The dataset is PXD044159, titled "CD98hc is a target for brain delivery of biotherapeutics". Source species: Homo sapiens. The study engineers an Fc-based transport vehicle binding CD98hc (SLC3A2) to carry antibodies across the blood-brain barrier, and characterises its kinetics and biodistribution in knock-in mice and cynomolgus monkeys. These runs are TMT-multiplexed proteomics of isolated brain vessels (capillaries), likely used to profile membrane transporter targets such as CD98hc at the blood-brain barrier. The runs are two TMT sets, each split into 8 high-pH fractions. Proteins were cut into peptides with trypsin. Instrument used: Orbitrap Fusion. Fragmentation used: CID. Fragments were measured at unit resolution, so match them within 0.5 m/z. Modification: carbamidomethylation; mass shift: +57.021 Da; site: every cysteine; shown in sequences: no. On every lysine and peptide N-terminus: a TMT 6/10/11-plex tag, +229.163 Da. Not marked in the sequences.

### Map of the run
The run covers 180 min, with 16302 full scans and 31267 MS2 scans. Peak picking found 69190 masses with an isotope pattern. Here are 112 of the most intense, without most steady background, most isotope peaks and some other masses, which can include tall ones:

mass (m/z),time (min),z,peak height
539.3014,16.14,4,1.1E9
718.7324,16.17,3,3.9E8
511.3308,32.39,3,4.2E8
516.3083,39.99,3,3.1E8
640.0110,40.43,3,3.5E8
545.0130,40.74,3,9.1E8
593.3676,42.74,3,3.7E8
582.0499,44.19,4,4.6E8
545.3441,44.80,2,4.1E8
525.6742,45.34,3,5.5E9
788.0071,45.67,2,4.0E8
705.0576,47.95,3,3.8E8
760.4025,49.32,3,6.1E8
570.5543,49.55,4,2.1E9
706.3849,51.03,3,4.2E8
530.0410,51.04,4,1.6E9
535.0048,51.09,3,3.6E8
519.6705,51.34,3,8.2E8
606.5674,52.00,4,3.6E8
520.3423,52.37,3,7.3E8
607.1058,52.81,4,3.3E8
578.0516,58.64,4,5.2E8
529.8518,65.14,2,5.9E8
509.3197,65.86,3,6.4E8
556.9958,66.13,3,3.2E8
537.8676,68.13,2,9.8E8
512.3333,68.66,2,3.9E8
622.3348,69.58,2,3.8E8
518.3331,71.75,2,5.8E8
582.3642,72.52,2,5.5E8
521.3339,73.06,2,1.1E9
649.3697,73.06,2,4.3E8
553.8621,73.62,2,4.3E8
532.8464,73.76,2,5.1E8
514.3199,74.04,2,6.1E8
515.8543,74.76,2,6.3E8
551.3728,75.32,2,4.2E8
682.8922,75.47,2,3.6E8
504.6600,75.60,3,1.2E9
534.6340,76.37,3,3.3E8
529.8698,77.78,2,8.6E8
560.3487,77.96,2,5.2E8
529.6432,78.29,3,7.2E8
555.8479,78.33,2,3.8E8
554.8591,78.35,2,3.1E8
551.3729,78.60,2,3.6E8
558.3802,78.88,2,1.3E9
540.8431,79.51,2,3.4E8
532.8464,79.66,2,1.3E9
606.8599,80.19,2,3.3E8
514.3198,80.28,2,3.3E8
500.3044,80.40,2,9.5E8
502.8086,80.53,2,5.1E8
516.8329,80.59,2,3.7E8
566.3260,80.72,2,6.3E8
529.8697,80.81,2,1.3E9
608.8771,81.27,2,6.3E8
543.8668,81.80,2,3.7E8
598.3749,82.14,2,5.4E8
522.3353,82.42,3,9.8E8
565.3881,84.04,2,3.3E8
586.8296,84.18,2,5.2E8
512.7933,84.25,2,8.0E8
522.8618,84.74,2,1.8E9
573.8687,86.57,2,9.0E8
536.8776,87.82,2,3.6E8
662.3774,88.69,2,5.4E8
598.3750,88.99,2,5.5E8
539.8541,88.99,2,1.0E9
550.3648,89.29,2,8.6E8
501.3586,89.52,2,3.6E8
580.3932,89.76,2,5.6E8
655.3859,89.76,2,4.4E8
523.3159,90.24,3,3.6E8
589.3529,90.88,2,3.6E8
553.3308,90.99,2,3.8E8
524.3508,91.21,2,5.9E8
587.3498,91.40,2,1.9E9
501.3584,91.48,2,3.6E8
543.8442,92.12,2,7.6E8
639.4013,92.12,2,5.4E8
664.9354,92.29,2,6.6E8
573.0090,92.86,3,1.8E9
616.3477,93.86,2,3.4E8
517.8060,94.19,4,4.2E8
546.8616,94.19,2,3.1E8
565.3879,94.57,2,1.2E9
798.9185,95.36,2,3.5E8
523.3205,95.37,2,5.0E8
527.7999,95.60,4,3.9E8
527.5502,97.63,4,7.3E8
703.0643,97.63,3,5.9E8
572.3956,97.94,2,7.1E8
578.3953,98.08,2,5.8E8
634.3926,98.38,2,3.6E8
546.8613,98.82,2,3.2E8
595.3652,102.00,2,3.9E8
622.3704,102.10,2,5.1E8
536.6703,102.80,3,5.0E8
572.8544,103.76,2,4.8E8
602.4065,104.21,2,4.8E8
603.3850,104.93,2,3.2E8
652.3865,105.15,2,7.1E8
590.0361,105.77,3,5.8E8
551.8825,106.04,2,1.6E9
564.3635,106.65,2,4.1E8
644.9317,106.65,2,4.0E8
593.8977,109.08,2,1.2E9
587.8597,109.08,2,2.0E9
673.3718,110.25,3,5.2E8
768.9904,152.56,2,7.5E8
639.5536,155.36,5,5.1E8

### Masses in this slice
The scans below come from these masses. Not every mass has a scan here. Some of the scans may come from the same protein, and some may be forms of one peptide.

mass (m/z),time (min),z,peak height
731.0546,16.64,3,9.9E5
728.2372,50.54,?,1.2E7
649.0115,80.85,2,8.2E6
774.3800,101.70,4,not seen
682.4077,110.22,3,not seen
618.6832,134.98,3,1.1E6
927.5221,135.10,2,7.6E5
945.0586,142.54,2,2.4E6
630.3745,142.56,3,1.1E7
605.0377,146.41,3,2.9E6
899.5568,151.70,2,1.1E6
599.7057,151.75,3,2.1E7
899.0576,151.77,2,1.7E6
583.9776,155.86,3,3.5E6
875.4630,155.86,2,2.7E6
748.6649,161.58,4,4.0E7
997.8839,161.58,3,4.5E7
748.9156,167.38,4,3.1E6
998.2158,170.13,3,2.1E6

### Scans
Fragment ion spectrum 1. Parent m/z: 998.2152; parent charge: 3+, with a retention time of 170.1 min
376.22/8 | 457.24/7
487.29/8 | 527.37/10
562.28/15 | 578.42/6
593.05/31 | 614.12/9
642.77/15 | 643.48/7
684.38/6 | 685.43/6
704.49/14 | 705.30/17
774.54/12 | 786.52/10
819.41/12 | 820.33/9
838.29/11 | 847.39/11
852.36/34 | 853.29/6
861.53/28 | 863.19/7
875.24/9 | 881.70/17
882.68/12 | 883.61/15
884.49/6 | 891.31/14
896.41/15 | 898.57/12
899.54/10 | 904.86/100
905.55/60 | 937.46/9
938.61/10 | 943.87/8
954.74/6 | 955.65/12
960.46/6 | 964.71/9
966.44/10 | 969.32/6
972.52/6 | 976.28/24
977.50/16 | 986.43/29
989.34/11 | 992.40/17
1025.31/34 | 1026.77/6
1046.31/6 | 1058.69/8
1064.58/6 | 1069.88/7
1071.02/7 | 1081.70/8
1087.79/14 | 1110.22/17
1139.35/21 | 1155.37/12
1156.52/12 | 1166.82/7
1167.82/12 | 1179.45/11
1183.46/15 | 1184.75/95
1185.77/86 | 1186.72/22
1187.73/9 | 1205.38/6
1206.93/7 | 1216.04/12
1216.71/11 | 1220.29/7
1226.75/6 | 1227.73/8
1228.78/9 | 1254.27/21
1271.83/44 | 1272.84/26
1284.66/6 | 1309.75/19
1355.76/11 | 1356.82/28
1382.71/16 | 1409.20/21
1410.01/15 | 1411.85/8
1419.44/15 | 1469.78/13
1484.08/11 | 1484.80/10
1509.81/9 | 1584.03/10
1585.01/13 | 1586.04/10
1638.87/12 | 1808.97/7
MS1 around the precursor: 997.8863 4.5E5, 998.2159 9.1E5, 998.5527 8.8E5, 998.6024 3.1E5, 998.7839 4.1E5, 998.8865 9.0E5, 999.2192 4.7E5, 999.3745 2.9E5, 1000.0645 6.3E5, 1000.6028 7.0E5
Call: AGQ(deam)VVTIWAAGAGATHSPPTDLVWK
Reliability: strong
From: Prelamin-A/C (LMNA, P02545)
Fragment matches:
376.22	y1
562.28	y2
774.54	y4
1087.79	y7
1184.75	y8
593.05	y8(2+)
1271.83	y9
1509.81	y11
819.41	y13(2+)
883.61	y15(2+)
954.74	y17(2+)
898.57	y24(3+)
487.29	b3
786.52	b6
1227.73	b10
1284.66	b11
1355.76	b12
1484.08	b14
1585.01	b15
861.53	b16(2+)
1808.97	b17
904.86	b17(2+)
1110.22	b21(2+)
643.48	y3-H2O
972.52	y6-H2O
1167.82	y8-NH3
881.70	b7-H2O
992.40	precursor-H2O(3+)
882.68	b7-H2O+i
1185.77	y8+i
1272.84	y9+i
1586.04	b15+i

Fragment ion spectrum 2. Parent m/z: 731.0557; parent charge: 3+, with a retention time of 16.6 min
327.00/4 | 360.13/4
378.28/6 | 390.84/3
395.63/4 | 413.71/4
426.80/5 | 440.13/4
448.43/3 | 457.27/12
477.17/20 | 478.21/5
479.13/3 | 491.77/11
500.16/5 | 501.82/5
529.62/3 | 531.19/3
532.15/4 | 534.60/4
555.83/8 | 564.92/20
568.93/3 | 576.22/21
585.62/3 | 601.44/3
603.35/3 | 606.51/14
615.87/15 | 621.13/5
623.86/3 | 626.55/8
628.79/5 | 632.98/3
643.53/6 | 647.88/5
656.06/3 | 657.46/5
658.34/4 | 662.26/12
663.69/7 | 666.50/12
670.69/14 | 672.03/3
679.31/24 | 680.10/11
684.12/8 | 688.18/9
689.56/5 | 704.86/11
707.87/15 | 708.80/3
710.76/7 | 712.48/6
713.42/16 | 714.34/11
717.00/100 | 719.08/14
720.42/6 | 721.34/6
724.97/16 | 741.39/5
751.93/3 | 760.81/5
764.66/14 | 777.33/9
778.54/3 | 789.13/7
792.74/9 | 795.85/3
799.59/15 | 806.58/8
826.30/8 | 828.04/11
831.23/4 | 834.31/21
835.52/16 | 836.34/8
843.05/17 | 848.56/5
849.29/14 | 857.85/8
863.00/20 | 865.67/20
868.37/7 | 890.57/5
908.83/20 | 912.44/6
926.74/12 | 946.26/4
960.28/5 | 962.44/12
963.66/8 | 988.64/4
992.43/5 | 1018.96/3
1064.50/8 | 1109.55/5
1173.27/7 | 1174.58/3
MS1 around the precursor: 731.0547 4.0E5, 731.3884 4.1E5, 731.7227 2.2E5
Call: GRASSHSSQTQ(deam)GGGSVTK
Reliability: weak
Alternatives: GRASSHSSQ(deam)TQGGGSVTK (very weak)
These differ only in where the modification sits.
From: Prelamin-A/C (LMNA, P02545), if the peptide is right
Fragment matches, assuming the first:
477.17	y2
576.22	y3
720.42	y5
777.33	y6
834.31	y7
1064.50	y9
795.85	y14(2+)
688.18	b5
912.44	b7
679.31	b11(2+)
707.87	b12(2+)
764.66	b14(2+)
857.85	b16(2+)
908.83	b17(2+)
724.97	precursor-H2O(3+)
478.21	y2+i

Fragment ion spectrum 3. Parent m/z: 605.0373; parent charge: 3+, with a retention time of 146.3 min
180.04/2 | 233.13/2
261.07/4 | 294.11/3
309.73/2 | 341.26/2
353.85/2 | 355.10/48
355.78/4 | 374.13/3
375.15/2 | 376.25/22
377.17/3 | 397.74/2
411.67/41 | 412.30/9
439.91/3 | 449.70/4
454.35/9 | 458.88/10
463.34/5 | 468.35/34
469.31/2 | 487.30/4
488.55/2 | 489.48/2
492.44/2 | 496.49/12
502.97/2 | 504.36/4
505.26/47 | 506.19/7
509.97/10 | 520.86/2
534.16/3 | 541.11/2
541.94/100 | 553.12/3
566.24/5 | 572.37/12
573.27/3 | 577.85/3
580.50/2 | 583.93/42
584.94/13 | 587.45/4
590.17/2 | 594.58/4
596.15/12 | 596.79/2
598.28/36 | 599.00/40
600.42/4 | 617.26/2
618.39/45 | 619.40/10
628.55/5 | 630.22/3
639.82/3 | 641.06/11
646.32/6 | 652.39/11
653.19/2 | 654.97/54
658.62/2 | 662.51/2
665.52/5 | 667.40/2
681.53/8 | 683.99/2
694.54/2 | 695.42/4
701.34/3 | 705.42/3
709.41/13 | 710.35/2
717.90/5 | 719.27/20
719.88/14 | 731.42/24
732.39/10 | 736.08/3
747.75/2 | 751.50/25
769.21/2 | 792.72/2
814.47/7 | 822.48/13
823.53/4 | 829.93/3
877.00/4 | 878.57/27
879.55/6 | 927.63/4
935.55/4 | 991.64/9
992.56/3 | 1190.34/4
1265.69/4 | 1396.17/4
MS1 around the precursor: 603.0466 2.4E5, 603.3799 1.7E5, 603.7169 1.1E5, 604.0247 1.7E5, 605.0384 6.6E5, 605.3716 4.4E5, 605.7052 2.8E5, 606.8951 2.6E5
Call: ISAAHIIM(ox)IIEK
Reliability: very strong
From: ATP-dependent translocase ABCB1 (ABCB1, P08183)
Fragment matches:
376.25	y1
505.26	y2
618.39	y3
731.42	y4
878.57	y5
991.64	y6
496.49	y6(2+)
736.08	y11(2+)
572.37	b4
709.41	b5
355.10	b5(2+)
822.48	b6
411.67	b6(2+)
935.55	b7
468.35	b7(2+)
541.94	b8(2+)
598.28	b9(2+)
654.97	b10(2+)
719.27	b11(2+)
600.42	y3-H2O
377.17	y1+i
506.19	y2+i
573.27	b4+i
619.40	y3+i
710.35	b5+i
732.39	y4+i
823.53	b6+i
879.55	y5+i
992.56	y6+i

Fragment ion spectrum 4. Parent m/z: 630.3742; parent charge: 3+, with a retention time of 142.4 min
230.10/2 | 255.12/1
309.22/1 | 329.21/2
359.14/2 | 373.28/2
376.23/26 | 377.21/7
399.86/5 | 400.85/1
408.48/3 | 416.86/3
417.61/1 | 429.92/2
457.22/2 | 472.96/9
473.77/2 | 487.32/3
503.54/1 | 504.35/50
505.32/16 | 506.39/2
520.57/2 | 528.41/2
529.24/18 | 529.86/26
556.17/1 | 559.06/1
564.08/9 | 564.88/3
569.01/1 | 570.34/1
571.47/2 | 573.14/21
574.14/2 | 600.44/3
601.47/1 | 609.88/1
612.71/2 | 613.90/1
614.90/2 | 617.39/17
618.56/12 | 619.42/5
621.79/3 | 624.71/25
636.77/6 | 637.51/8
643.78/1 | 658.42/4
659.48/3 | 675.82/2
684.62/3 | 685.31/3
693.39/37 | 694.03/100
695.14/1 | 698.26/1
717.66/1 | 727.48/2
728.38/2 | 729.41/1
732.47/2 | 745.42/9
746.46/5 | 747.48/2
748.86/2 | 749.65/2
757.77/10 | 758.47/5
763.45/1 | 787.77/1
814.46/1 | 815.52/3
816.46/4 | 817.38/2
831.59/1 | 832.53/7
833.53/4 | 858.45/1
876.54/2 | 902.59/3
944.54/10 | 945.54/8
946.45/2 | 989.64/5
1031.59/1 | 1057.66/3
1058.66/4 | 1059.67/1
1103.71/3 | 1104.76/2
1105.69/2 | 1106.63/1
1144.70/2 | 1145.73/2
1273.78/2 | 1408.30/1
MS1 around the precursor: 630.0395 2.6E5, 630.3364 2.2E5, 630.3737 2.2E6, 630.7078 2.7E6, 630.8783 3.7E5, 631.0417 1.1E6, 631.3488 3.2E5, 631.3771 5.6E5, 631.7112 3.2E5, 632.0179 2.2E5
Call: IDSLSAQLSQLQK
Reliability: very strong
From: Prelamin-A/C (LMNA, P02545)
Fragment matches:
376.23	y1
504.35	y2
617.39	y3
832.53	y5
416.86	y5(2+)
658.42	b4
816.46	b6
944.54	b7
472.96	b7(2+)
1057.66	b8
529.24	b8(2+)
636.77	b10(2+)
693.39	b11(2+)
757.77	b12(2+)
487.32	y2-NH3
600.44	y3-NH3
815.52	y5-NH3
399.86	b6-H2O(2+)
564.08	b9-H2O(2+) or y8-H2O(2+)
573.14	y8(2+) or b9(2+)
745.42	y4 or b5
624.71	precursor-H2O(3+)
377.21	y1+i
505.32	y2+i
601.47	y3-NH3+i
817.38	b6+i
833.53	y5+i

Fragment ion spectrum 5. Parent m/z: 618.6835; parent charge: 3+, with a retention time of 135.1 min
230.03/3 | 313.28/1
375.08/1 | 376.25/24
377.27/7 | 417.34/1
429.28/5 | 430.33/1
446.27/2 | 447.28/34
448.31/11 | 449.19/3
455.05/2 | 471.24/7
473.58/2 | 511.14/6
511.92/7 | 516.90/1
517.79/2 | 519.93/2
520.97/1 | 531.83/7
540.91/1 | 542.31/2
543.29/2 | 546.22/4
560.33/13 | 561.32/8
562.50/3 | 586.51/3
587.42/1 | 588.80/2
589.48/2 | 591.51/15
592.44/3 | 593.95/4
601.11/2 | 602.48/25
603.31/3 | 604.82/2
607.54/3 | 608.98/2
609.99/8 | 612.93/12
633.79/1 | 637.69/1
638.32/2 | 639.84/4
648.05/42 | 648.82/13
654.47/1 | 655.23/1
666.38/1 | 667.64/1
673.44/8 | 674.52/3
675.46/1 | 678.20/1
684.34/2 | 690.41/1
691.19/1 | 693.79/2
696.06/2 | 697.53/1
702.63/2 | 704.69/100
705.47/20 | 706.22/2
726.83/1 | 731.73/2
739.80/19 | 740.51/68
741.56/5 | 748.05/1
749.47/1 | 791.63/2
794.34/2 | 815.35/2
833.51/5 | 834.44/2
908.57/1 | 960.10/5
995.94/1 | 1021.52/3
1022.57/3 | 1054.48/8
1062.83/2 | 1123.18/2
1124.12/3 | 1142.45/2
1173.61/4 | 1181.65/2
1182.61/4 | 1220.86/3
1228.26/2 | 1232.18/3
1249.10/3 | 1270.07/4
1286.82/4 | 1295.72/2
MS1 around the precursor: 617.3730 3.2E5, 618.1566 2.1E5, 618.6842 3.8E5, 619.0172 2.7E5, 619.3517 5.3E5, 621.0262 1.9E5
Call: IYCQNLCLLAK
Reliability: very strong
From: Histone acetyltransferase KAT8 (KAT8, Q9H7Z6) (or a close relative)
Fragment matches:
376.25	y1
447.28	y2
560.33	y3
673.44	y4
833.51	y5
1021.52	b6
1181.65	b7
591.51	b7(2+)
648.05	b8(2+)
704.69	b9(2+)
739.80	b10(2+)
429.28	y2-H2O
612.93	precursor-H2O(3+)
377.27	y1+i
430.33	y2-H2O+i
448.31	y2+i
674.52	y4+i
834.44	y5+i
1022.57	b6+i

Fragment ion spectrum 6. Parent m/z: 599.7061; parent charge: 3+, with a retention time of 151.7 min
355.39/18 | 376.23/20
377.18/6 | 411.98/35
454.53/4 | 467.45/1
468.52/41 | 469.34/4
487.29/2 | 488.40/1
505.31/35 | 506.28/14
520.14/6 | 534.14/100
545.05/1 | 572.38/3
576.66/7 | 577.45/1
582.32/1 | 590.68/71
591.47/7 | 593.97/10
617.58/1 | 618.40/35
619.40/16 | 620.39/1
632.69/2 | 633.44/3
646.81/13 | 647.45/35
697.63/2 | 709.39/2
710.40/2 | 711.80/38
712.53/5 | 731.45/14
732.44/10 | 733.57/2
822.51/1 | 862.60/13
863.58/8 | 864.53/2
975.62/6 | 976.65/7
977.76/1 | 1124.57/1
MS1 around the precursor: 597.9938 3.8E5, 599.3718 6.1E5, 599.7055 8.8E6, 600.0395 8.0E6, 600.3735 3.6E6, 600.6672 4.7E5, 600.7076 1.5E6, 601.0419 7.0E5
Compared with scan 3, this peptide measures about 15.99 Da lighter. The peaks in common include scan 3's b5(2+), b6, b6(2+), b7(2+), y1, y2, y3 and y4. Moved by the same mass, divided by the ion's charge: that scan's b8(2+) to 534.14, b9(2+) to 590.68, b10(2+) to 646.81, y5 to 862.60, y6 to 975.62.
Call: ISAAHIIMIIEK
Reliability: very strong
From: ATP-dependent translocase ABCB1 (ABCB1, P08183)
Fragment matches:
376.23	y1
505.31	y2
618.40	y3
731.45	y4
862.60	y5
975.62	y6
572.38	b4
709.39	b5
355.39	b5(2+)
822.51	b6
411.98	b6(2+)
468.52	b7(2+)
534.14	b8(2+)
590.68	b9(2+)
646.81	b10(2+)
711.80	b11(2+)
487.29	y2-H2O
593.97	precursor-H2O(3+)
377.18	y1+i
506.28	y2+i
619.40	y3+i
863.58	y5+i

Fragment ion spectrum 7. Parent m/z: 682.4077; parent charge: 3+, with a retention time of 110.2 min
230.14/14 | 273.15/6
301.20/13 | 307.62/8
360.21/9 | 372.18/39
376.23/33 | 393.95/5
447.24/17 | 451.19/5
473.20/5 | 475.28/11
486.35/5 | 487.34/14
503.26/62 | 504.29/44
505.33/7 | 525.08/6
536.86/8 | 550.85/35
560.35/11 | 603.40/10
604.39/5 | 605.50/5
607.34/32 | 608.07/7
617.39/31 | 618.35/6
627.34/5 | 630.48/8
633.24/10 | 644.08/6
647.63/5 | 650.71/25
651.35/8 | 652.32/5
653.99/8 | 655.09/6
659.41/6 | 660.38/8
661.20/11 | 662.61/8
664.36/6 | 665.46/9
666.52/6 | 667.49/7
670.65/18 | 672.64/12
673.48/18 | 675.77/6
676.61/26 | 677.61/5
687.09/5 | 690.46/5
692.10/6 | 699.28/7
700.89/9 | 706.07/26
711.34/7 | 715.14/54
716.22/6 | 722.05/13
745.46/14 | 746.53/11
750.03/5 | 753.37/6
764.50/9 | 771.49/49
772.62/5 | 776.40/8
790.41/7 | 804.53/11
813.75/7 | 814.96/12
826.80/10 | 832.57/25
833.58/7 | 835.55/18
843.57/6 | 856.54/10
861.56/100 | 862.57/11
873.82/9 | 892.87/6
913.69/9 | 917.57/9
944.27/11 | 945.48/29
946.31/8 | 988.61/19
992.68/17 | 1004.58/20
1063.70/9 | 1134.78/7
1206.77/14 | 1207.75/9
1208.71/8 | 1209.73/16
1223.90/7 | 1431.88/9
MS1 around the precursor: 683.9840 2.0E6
Compared with scan 4, the neutral mass is about 156.10 Da heavier. The peaks in common include that scan's y1, y2, y3 and y5. Shifted by that mass, divided by the ion's charge: scan 4's b7(2+) to 550.85 (b8(2+) here), b8(2+) to 607.34 (b9(2+) here), b10(2+) to 715.14 (b11(2+) here), b11(2+) to 771.49 (b12(2+) here), b12(2+) to 835.55 (b13(2+) here).
Call: RIDSLSAQLSQLQK
Reliability: very strong
From: Prelamin-A/C (LMNA, P02545)
Fragment matches:
376.23	y1
504.29	y2
617.39	y3
745.46	y4
832.57	y5
945.48	y6
1431.88	y11
307.62	b3(2+)
451.19	b6(2+)
550.85	b8(2+)
607.34	b9(2+)
650.71	b10(2+)
715.14	b11(2+)
771.49	b12(2+)
835.55	b13(2+)
486.35	y2-H2O
706.07	b11-H2O(2+)
676.61	precursor-H2O(3+)
505.33	y2+i
618.35	y3+i
833.58	y5+i
946.31	y6+i

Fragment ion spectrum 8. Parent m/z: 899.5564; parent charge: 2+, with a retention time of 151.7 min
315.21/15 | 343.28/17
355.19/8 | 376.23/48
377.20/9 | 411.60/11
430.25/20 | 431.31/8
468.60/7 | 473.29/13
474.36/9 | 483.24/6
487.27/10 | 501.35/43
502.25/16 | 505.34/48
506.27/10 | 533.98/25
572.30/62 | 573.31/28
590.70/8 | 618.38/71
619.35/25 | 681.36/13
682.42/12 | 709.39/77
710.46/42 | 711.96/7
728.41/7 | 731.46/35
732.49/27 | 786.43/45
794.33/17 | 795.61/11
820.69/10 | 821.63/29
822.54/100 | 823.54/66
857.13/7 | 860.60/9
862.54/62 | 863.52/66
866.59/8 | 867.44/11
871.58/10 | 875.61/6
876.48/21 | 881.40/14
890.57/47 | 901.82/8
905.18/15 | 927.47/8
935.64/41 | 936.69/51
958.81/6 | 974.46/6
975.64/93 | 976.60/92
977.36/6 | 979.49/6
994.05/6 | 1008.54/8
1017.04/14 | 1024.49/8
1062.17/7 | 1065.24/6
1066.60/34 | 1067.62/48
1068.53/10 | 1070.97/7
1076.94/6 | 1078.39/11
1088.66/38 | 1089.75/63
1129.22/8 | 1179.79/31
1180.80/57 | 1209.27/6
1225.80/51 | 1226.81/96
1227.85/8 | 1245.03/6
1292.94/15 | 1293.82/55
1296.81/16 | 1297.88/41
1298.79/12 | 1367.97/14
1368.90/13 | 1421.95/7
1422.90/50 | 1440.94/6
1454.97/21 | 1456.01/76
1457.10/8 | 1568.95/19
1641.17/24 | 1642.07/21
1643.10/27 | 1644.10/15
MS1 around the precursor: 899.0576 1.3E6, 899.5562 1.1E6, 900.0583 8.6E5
Call: ISAAHIIMIIEK selected as M+1
Reliability: very strong
From: ATP-dependent translocase ABCB1 (ABCB1, P08183)
Fragment matches:
376.23	y1
505.34	y2
618.38	y3
731.46	y4
862.54	y5
975.64	y6
1088.66	y7
1225.80	y8
1296.81	y9
1367.97	y10
1454.97	y11
728.41	y11(2+)
343.28	b1
430.25	b2
501.35	b3
572.30	b4
709.39	b5
822.54	b6
935.64	b7
1066.60	b8
533.98	b8(2+)
1179.79	b9
1292.94	b10
1421.95	b11
487.27	y2-H2O
483.24	b3-H2O
315.21	a1
473.29	a3
681.36	a5
377.20	y1+i
502.25	b3+i
506.27	y2+i
573.31	b4+i
619.35	y3+i
710.46	b5+i
823.54	b6+i
1368.90	y10+i

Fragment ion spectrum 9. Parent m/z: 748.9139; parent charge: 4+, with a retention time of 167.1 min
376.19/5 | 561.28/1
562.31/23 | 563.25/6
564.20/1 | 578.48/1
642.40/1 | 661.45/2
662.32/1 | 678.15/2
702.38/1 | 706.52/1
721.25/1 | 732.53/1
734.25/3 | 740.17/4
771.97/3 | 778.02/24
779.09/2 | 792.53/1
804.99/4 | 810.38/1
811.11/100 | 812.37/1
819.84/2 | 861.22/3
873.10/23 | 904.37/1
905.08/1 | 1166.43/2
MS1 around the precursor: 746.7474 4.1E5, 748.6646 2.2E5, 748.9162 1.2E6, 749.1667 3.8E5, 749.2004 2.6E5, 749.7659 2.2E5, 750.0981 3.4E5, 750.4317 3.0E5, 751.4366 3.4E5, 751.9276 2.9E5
Call: AGQVVTIWAAGAGATHSPPTDLVWK selected as M+1
Reliability: moderate
From: Prelamin-A/C (LMNA, P02545), if the peptide is right
Fragment matches:
376.19	y1
562.31	y2
661.45	y3
678.15	b12(2+)
861.22	b16(2+)
563.25	y2+i
662.32	y3+i

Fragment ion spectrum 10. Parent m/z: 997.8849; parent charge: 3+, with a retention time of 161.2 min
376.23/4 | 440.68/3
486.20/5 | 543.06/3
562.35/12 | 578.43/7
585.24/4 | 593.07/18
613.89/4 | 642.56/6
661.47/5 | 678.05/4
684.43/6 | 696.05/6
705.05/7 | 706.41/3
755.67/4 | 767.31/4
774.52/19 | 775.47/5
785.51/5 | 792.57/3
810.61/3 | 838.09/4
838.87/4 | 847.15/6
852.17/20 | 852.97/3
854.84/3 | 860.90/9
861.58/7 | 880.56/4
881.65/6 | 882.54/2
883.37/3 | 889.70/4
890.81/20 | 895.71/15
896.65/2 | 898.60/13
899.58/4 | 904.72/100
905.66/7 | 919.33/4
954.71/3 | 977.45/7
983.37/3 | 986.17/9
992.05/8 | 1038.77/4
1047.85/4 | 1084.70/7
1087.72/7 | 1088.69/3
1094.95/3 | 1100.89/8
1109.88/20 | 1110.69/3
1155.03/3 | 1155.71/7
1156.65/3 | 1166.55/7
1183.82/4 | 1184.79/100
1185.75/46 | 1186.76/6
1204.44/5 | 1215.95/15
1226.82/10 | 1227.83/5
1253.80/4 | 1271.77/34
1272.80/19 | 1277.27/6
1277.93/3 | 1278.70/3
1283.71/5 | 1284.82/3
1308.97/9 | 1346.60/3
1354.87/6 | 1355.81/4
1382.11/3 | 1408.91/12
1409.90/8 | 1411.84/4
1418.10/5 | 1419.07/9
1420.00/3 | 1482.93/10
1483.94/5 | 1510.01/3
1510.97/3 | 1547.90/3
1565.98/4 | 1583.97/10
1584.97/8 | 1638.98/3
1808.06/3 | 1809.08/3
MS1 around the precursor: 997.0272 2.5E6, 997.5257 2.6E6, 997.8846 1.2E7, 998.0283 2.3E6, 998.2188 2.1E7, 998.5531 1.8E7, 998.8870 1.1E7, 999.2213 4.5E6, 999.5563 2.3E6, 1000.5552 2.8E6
Against scan 1, the neutral mass is about 0.99 Da lighter. Recurring here: that scan's y2, y4, y7, y8, y8(2+), y9, y11 and y17(2+).
Call: AGQVVTIWAAGAGATHSPPTDLVWK
Reliability: very strong
From: Prelamin-A/C (LMNA, P02545)
Fragment matches:
562.35	y2
661.47	y3
774.52	y4
889.70	y5
1087.72	y7
1184.79	y8
593.07	y8(2+)
1271.77	y9
1408.91	y10
1510.01	y11
954.71	y17(2+)
1204.44	y21(2+)
684.43	b5
785.51	b6
898.60	b7
1084.70	b8
1155.71	b9
1226.82	b10
1354.87	b12
678.05	b12(2+)
1411.84	b13
1482.93	b14
1583.97	b15
792.57	b15(2+)
860.90	b16(2+)
1808.06	b17
904.72	b17(2+)
1109.88	b21(2+)
1215.95	b23(2+)
881.65	b7-NH3
1565.98	b15-H2O
852.17	b16-H2O(2+)
895.71	b17-H2O(2+)
1308.97	b24(2+) or y23-H2O(2+)
775.47	y4+i
882.54	b7-NH3+i
899.58	b7+i
1088.69	y7+i
1156.65	b9+i
1185.75	y8+i
1227.83	b10+i
1272.80	y9+i
1355.81	b12+i
1409.90	y10+i
1483.94	b14+i
1510.97	y11+i
1584.97	b15+i
1809.08	b17+i

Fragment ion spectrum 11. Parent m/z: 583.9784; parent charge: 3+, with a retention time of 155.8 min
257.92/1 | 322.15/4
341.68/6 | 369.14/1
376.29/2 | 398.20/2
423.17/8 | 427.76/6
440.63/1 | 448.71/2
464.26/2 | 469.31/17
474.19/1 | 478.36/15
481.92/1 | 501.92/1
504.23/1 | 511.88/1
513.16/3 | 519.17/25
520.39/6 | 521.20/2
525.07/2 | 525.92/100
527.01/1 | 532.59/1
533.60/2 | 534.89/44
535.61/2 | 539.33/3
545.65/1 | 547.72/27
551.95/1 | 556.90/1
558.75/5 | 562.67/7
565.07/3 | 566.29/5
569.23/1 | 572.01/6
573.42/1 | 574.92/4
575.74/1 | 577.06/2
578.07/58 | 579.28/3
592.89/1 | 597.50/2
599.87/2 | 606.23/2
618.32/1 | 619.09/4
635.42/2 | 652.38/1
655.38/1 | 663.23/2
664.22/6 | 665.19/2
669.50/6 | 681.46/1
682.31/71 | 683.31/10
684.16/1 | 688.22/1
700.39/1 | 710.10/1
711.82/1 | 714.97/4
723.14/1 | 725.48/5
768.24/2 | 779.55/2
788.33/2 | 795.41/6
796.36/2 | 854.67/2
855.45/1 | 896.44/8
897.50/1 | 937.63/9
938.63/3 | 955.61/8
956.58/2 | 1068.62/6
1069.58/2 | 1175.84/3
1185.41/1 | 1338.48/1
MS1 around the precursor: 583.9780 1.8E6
Call: LPVWETIVCTM(ox)R
Reliability: very strong
From: AH receptor-interacting protein (AIP, O00170)
Fragment matches:
322.15	y2
423.17	y3
682.31	y5
341.68	y5(2+)
795.41	y6
398.20	y6(2+)
896.44	y7
448.71	y7(2+)
513.16	y8(2+)
539.33	b3
725.48	b4
955.61	b6
478.36	b6(2+)
1068.62	b7
534.89	b7(2+)
714.97	b10(2+)
566.29	y4-NH3
937.63	b6-H2O
469.31	b6-H2O(2+)
525.92	b7-H2O(2+)
779.55	b11-H2O(2+)
578.07	precursor-H2O(3+)
683.31	y5+i
796.36	y6+i
897.50	y7+i
938.63	b6-H2O+i
956.58	b6+i
1069.58	b7+i

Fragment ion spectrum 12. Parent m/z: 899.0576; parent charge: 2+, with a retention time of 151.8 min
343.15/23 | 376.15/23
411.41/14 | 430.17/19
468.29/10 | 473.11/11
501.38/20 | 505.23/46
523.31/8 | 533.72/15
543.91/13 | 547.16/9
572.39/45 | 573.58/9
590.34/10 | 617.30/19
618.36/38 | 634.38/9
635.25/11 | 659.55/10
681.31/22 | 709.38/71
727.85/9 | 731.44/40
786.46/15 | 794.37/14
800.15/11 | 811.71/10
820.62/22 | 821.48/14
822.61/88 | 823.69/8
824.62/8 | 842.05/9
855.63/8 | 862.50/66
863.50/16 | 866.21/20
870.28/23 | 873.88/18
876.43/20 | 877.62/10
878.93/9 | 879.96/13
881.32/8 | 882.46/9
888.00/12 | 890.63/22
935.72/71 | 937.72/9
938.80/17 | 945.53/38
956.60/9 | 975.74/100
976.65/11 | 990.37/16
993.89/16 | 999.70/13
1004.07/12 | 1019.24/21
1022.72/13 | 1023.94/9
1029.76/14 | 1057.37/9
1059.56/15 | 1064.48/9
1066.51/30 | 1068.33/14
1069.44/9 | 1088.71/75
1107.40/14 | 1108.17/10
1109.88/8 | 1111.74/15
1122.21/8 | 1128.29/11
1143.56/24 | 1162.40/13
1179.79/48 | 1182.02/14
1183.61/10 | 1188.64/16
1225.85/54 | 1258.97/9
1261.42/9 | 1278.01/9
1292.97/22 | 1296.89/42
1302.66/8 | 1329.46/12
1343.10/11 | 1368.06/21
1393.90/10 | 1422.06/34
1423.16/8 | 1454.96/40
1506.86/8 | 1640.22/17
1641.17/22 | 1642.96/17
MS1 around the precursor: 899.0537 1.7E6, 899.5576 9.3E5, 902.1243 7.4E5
Same neutral mass as scan 6, at another charge and at about the same time. Recurring here: scan 6's b5, b6, y1, y2, y3, y4, y5 and y6.
Call: ISAAHIIMIIEK
Reliability: very strong
From: ATP-dependent translocase ABCB1 (ABCB1, P08183)
Fragment matches:
376.15	y1
505.23	y2
618.36	y3
731.44	y4
862.50	y5
975.74	y6
1088.71	y7
1225.85	y8
1296.89	y9
1454.96	y11
343.15	b1
430.17	b2
501.38	b3
572.39	b4
709.38	b5
822.61	b6
935.72	b7
1066.51	b8
1179.79	b9
1292.97	b10
1422.06	b11
573.58	b4+i
823.69	b6+i
863.50	y5+i
976.65	y6+i
1423.16	b11+i

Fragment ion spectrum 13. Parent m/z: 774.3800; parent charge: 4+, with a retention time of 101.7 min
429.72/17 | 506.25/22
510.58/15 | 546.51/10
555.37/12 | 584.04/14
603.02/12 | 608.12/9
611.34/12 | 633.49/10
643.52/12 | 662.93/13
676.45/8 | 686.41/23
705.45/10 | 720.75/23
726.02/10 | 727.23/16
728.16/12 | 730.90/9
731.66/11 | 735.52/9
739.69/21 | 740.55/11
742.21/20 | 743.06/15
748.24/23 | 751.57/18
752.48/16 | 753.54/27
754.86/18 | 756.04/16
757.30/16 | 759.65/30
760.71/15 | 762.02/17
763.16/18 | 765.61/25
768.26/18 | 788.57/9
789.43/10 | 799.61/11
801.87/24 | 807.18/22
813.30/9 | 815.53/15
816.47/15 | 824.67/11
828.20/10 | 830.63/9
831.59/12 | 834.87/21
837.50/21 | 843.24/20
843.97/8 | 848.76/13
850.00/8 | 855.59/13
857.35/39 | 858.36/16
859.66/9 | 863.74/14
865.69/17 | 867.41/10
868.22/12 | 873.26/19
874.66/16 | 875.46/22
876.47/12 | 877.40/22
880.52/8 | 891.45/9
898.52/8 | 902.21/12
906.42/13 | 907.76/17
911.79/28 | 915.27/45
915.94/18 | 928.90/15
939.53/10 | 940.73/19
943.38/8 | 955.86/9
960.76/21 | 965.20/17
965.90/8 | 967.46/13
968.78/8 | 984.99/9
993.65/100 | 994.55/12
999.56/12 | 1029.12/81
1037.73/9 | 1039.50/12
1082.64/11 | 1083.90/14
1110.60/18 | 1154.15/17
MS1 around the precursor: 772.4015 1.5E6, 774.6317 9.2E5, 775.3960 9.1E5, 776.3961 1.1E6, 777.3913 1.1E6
Call: FEPGQSYAGVVQYSHSQ(deam)MQEHVSLR
Reliability: weak
Alternatives: FEPGQSYAGVVQYSHSQMQEHVSLR selected as M+1 (very weak); FEPGQSYAGVVQ(deam)YSHSQMQEHVSLR (very weak)
From: Collagen alpha-1(VI) chain (COL6A1, P12109)
Fragment matches, assuming the first:
611.34	y5
999.56	y8
801.87	y13(2+)
915.27	y15(2+)
965.20	y16(2+)
993.65	y17(2+)
1029.12	y18(2+)
1154.15	y20(2+)
506.25	b2
875.46	b6
940.73	b15(2+)
1110.60	y19(2+) or y9-H2O
876.47	b6+i

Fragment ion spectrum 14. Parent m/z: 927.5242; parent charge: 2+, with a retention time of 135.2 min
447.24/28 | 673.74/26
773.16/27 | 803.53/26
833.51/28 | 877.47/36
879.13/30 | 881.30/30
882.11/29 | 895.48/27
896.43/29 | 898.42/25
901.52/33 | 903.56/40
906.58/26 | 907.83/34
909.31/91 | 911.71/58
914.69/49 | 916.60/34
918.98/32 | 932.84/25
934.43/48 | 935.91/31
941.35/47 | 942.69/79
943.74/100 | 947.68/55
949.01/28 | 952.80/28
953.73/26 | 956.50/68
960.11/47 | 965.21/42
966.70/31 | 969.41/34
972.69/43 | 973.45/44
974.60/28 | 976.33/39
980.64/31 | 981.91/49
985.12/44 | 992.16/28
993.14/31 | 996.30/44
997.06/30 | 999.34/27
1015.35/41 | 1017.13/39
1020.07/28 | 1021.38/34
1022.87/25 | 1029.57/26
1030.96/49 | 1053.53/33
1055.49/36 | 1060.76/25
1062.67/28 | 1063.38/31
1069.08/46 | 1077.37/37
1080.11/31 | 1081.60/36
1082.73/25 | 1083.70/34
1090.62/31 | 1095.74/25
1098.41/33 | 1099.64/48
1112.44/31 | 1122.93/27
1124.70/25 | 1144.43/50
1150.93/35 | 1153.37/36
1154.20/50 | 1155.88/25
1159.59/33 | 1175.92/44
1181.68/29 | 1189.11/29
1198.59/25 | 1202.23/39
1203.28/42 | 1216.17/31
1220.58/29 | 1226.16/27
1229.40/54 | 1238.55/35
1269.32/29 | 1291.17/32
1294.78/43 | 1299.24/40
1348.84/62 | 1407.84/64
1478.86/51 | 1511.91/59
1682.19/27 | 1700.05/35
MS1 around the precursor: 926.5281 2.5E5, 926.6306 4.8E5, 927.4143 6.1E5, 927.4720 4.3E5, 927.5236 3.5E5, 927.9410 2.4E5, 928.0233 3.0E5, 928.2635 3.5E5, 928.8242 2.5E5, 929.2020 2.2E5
The same neutral mass as scan 5, in a different charge state and at about the same time. Recurring here: that scan's b7, y2, y4 and y5.
Call: IYCQNLCLLAK
Reliability: strong
From: Histone acetyltransferase KAT8 (KAT8, Q9H7Z6) (or a close relative)
Fragment matches:
447.24	y2
673.74	y4
833.51	y5
1060.76	y7
1348.84	y9
1511.91	y10
1181.68	b7
1294.78	b8
1407.84	b9
1478.86	b10
918.98	precursor-H2O(2+)

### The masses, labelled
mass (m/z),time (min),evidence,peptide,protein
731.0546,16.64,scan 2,GRASSHSSQTQ(deam)GGGSVTK (uncertain),"LMNA, if the peptide is right"
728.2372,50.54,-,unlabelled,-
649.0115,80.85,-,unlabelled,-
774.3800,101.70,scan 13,FEPGQSYAGVVQYSHSQ(deam)MQEHVSLR (modification uncertain),COL6A1
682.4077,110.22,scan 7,RIDSLSAQLSQLQK,LMNA
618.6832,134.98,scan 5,IYCQNLCLLAK,KAT8 (or a close relative)
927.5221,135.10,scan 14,IYCQNLCLLAK,KAT8 (or a close relative)
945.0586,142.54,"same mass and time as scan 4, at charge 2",IDSLSAQLSQLQK,LMNA
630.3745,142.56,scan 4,IDSLSAQLSQLQK,LMNA
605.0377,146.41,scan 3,ISAAHIIM(ox)IIEK,ABCB1
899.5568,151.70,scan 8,ISAAHIIMIIEK selected as M+1,ABCB1
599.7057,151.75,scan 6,ISAAHIIMIIEK,ABCB1
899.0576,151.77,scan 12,ISAAHIIMIIEK,ABCB1
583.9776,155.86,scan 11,LPVWETIVCTM(ox)R,AIP
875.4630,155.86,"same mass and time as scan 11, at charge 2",LPVWETIVCTM(ox)R,AIP
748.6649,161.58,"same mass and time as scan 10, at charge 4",AGQVVTIWAAGAGATHSPPTDLVWK,LMNA
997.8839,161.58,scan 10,AGQVVTIWAAGAGATHSPPTDLVWK,LMNA
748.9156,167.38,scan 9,AGQVVTIWAAGAGATHSPPTDLVWK selected as M+1 (uncertain),"LMNA, if the peptide is right"
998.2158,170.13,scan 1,AGQ(deam)VVTIWAAGAGATHSPPTDLVWK,LMNA

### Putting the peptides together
- Scans 1, 4, 7 and 10: 3 peptides of Prelamin-A/C (LMNA, P02545). These scans cover residues 298-311 and 491-515 of its 664 residues. Scans 2 and 9 may belong here too.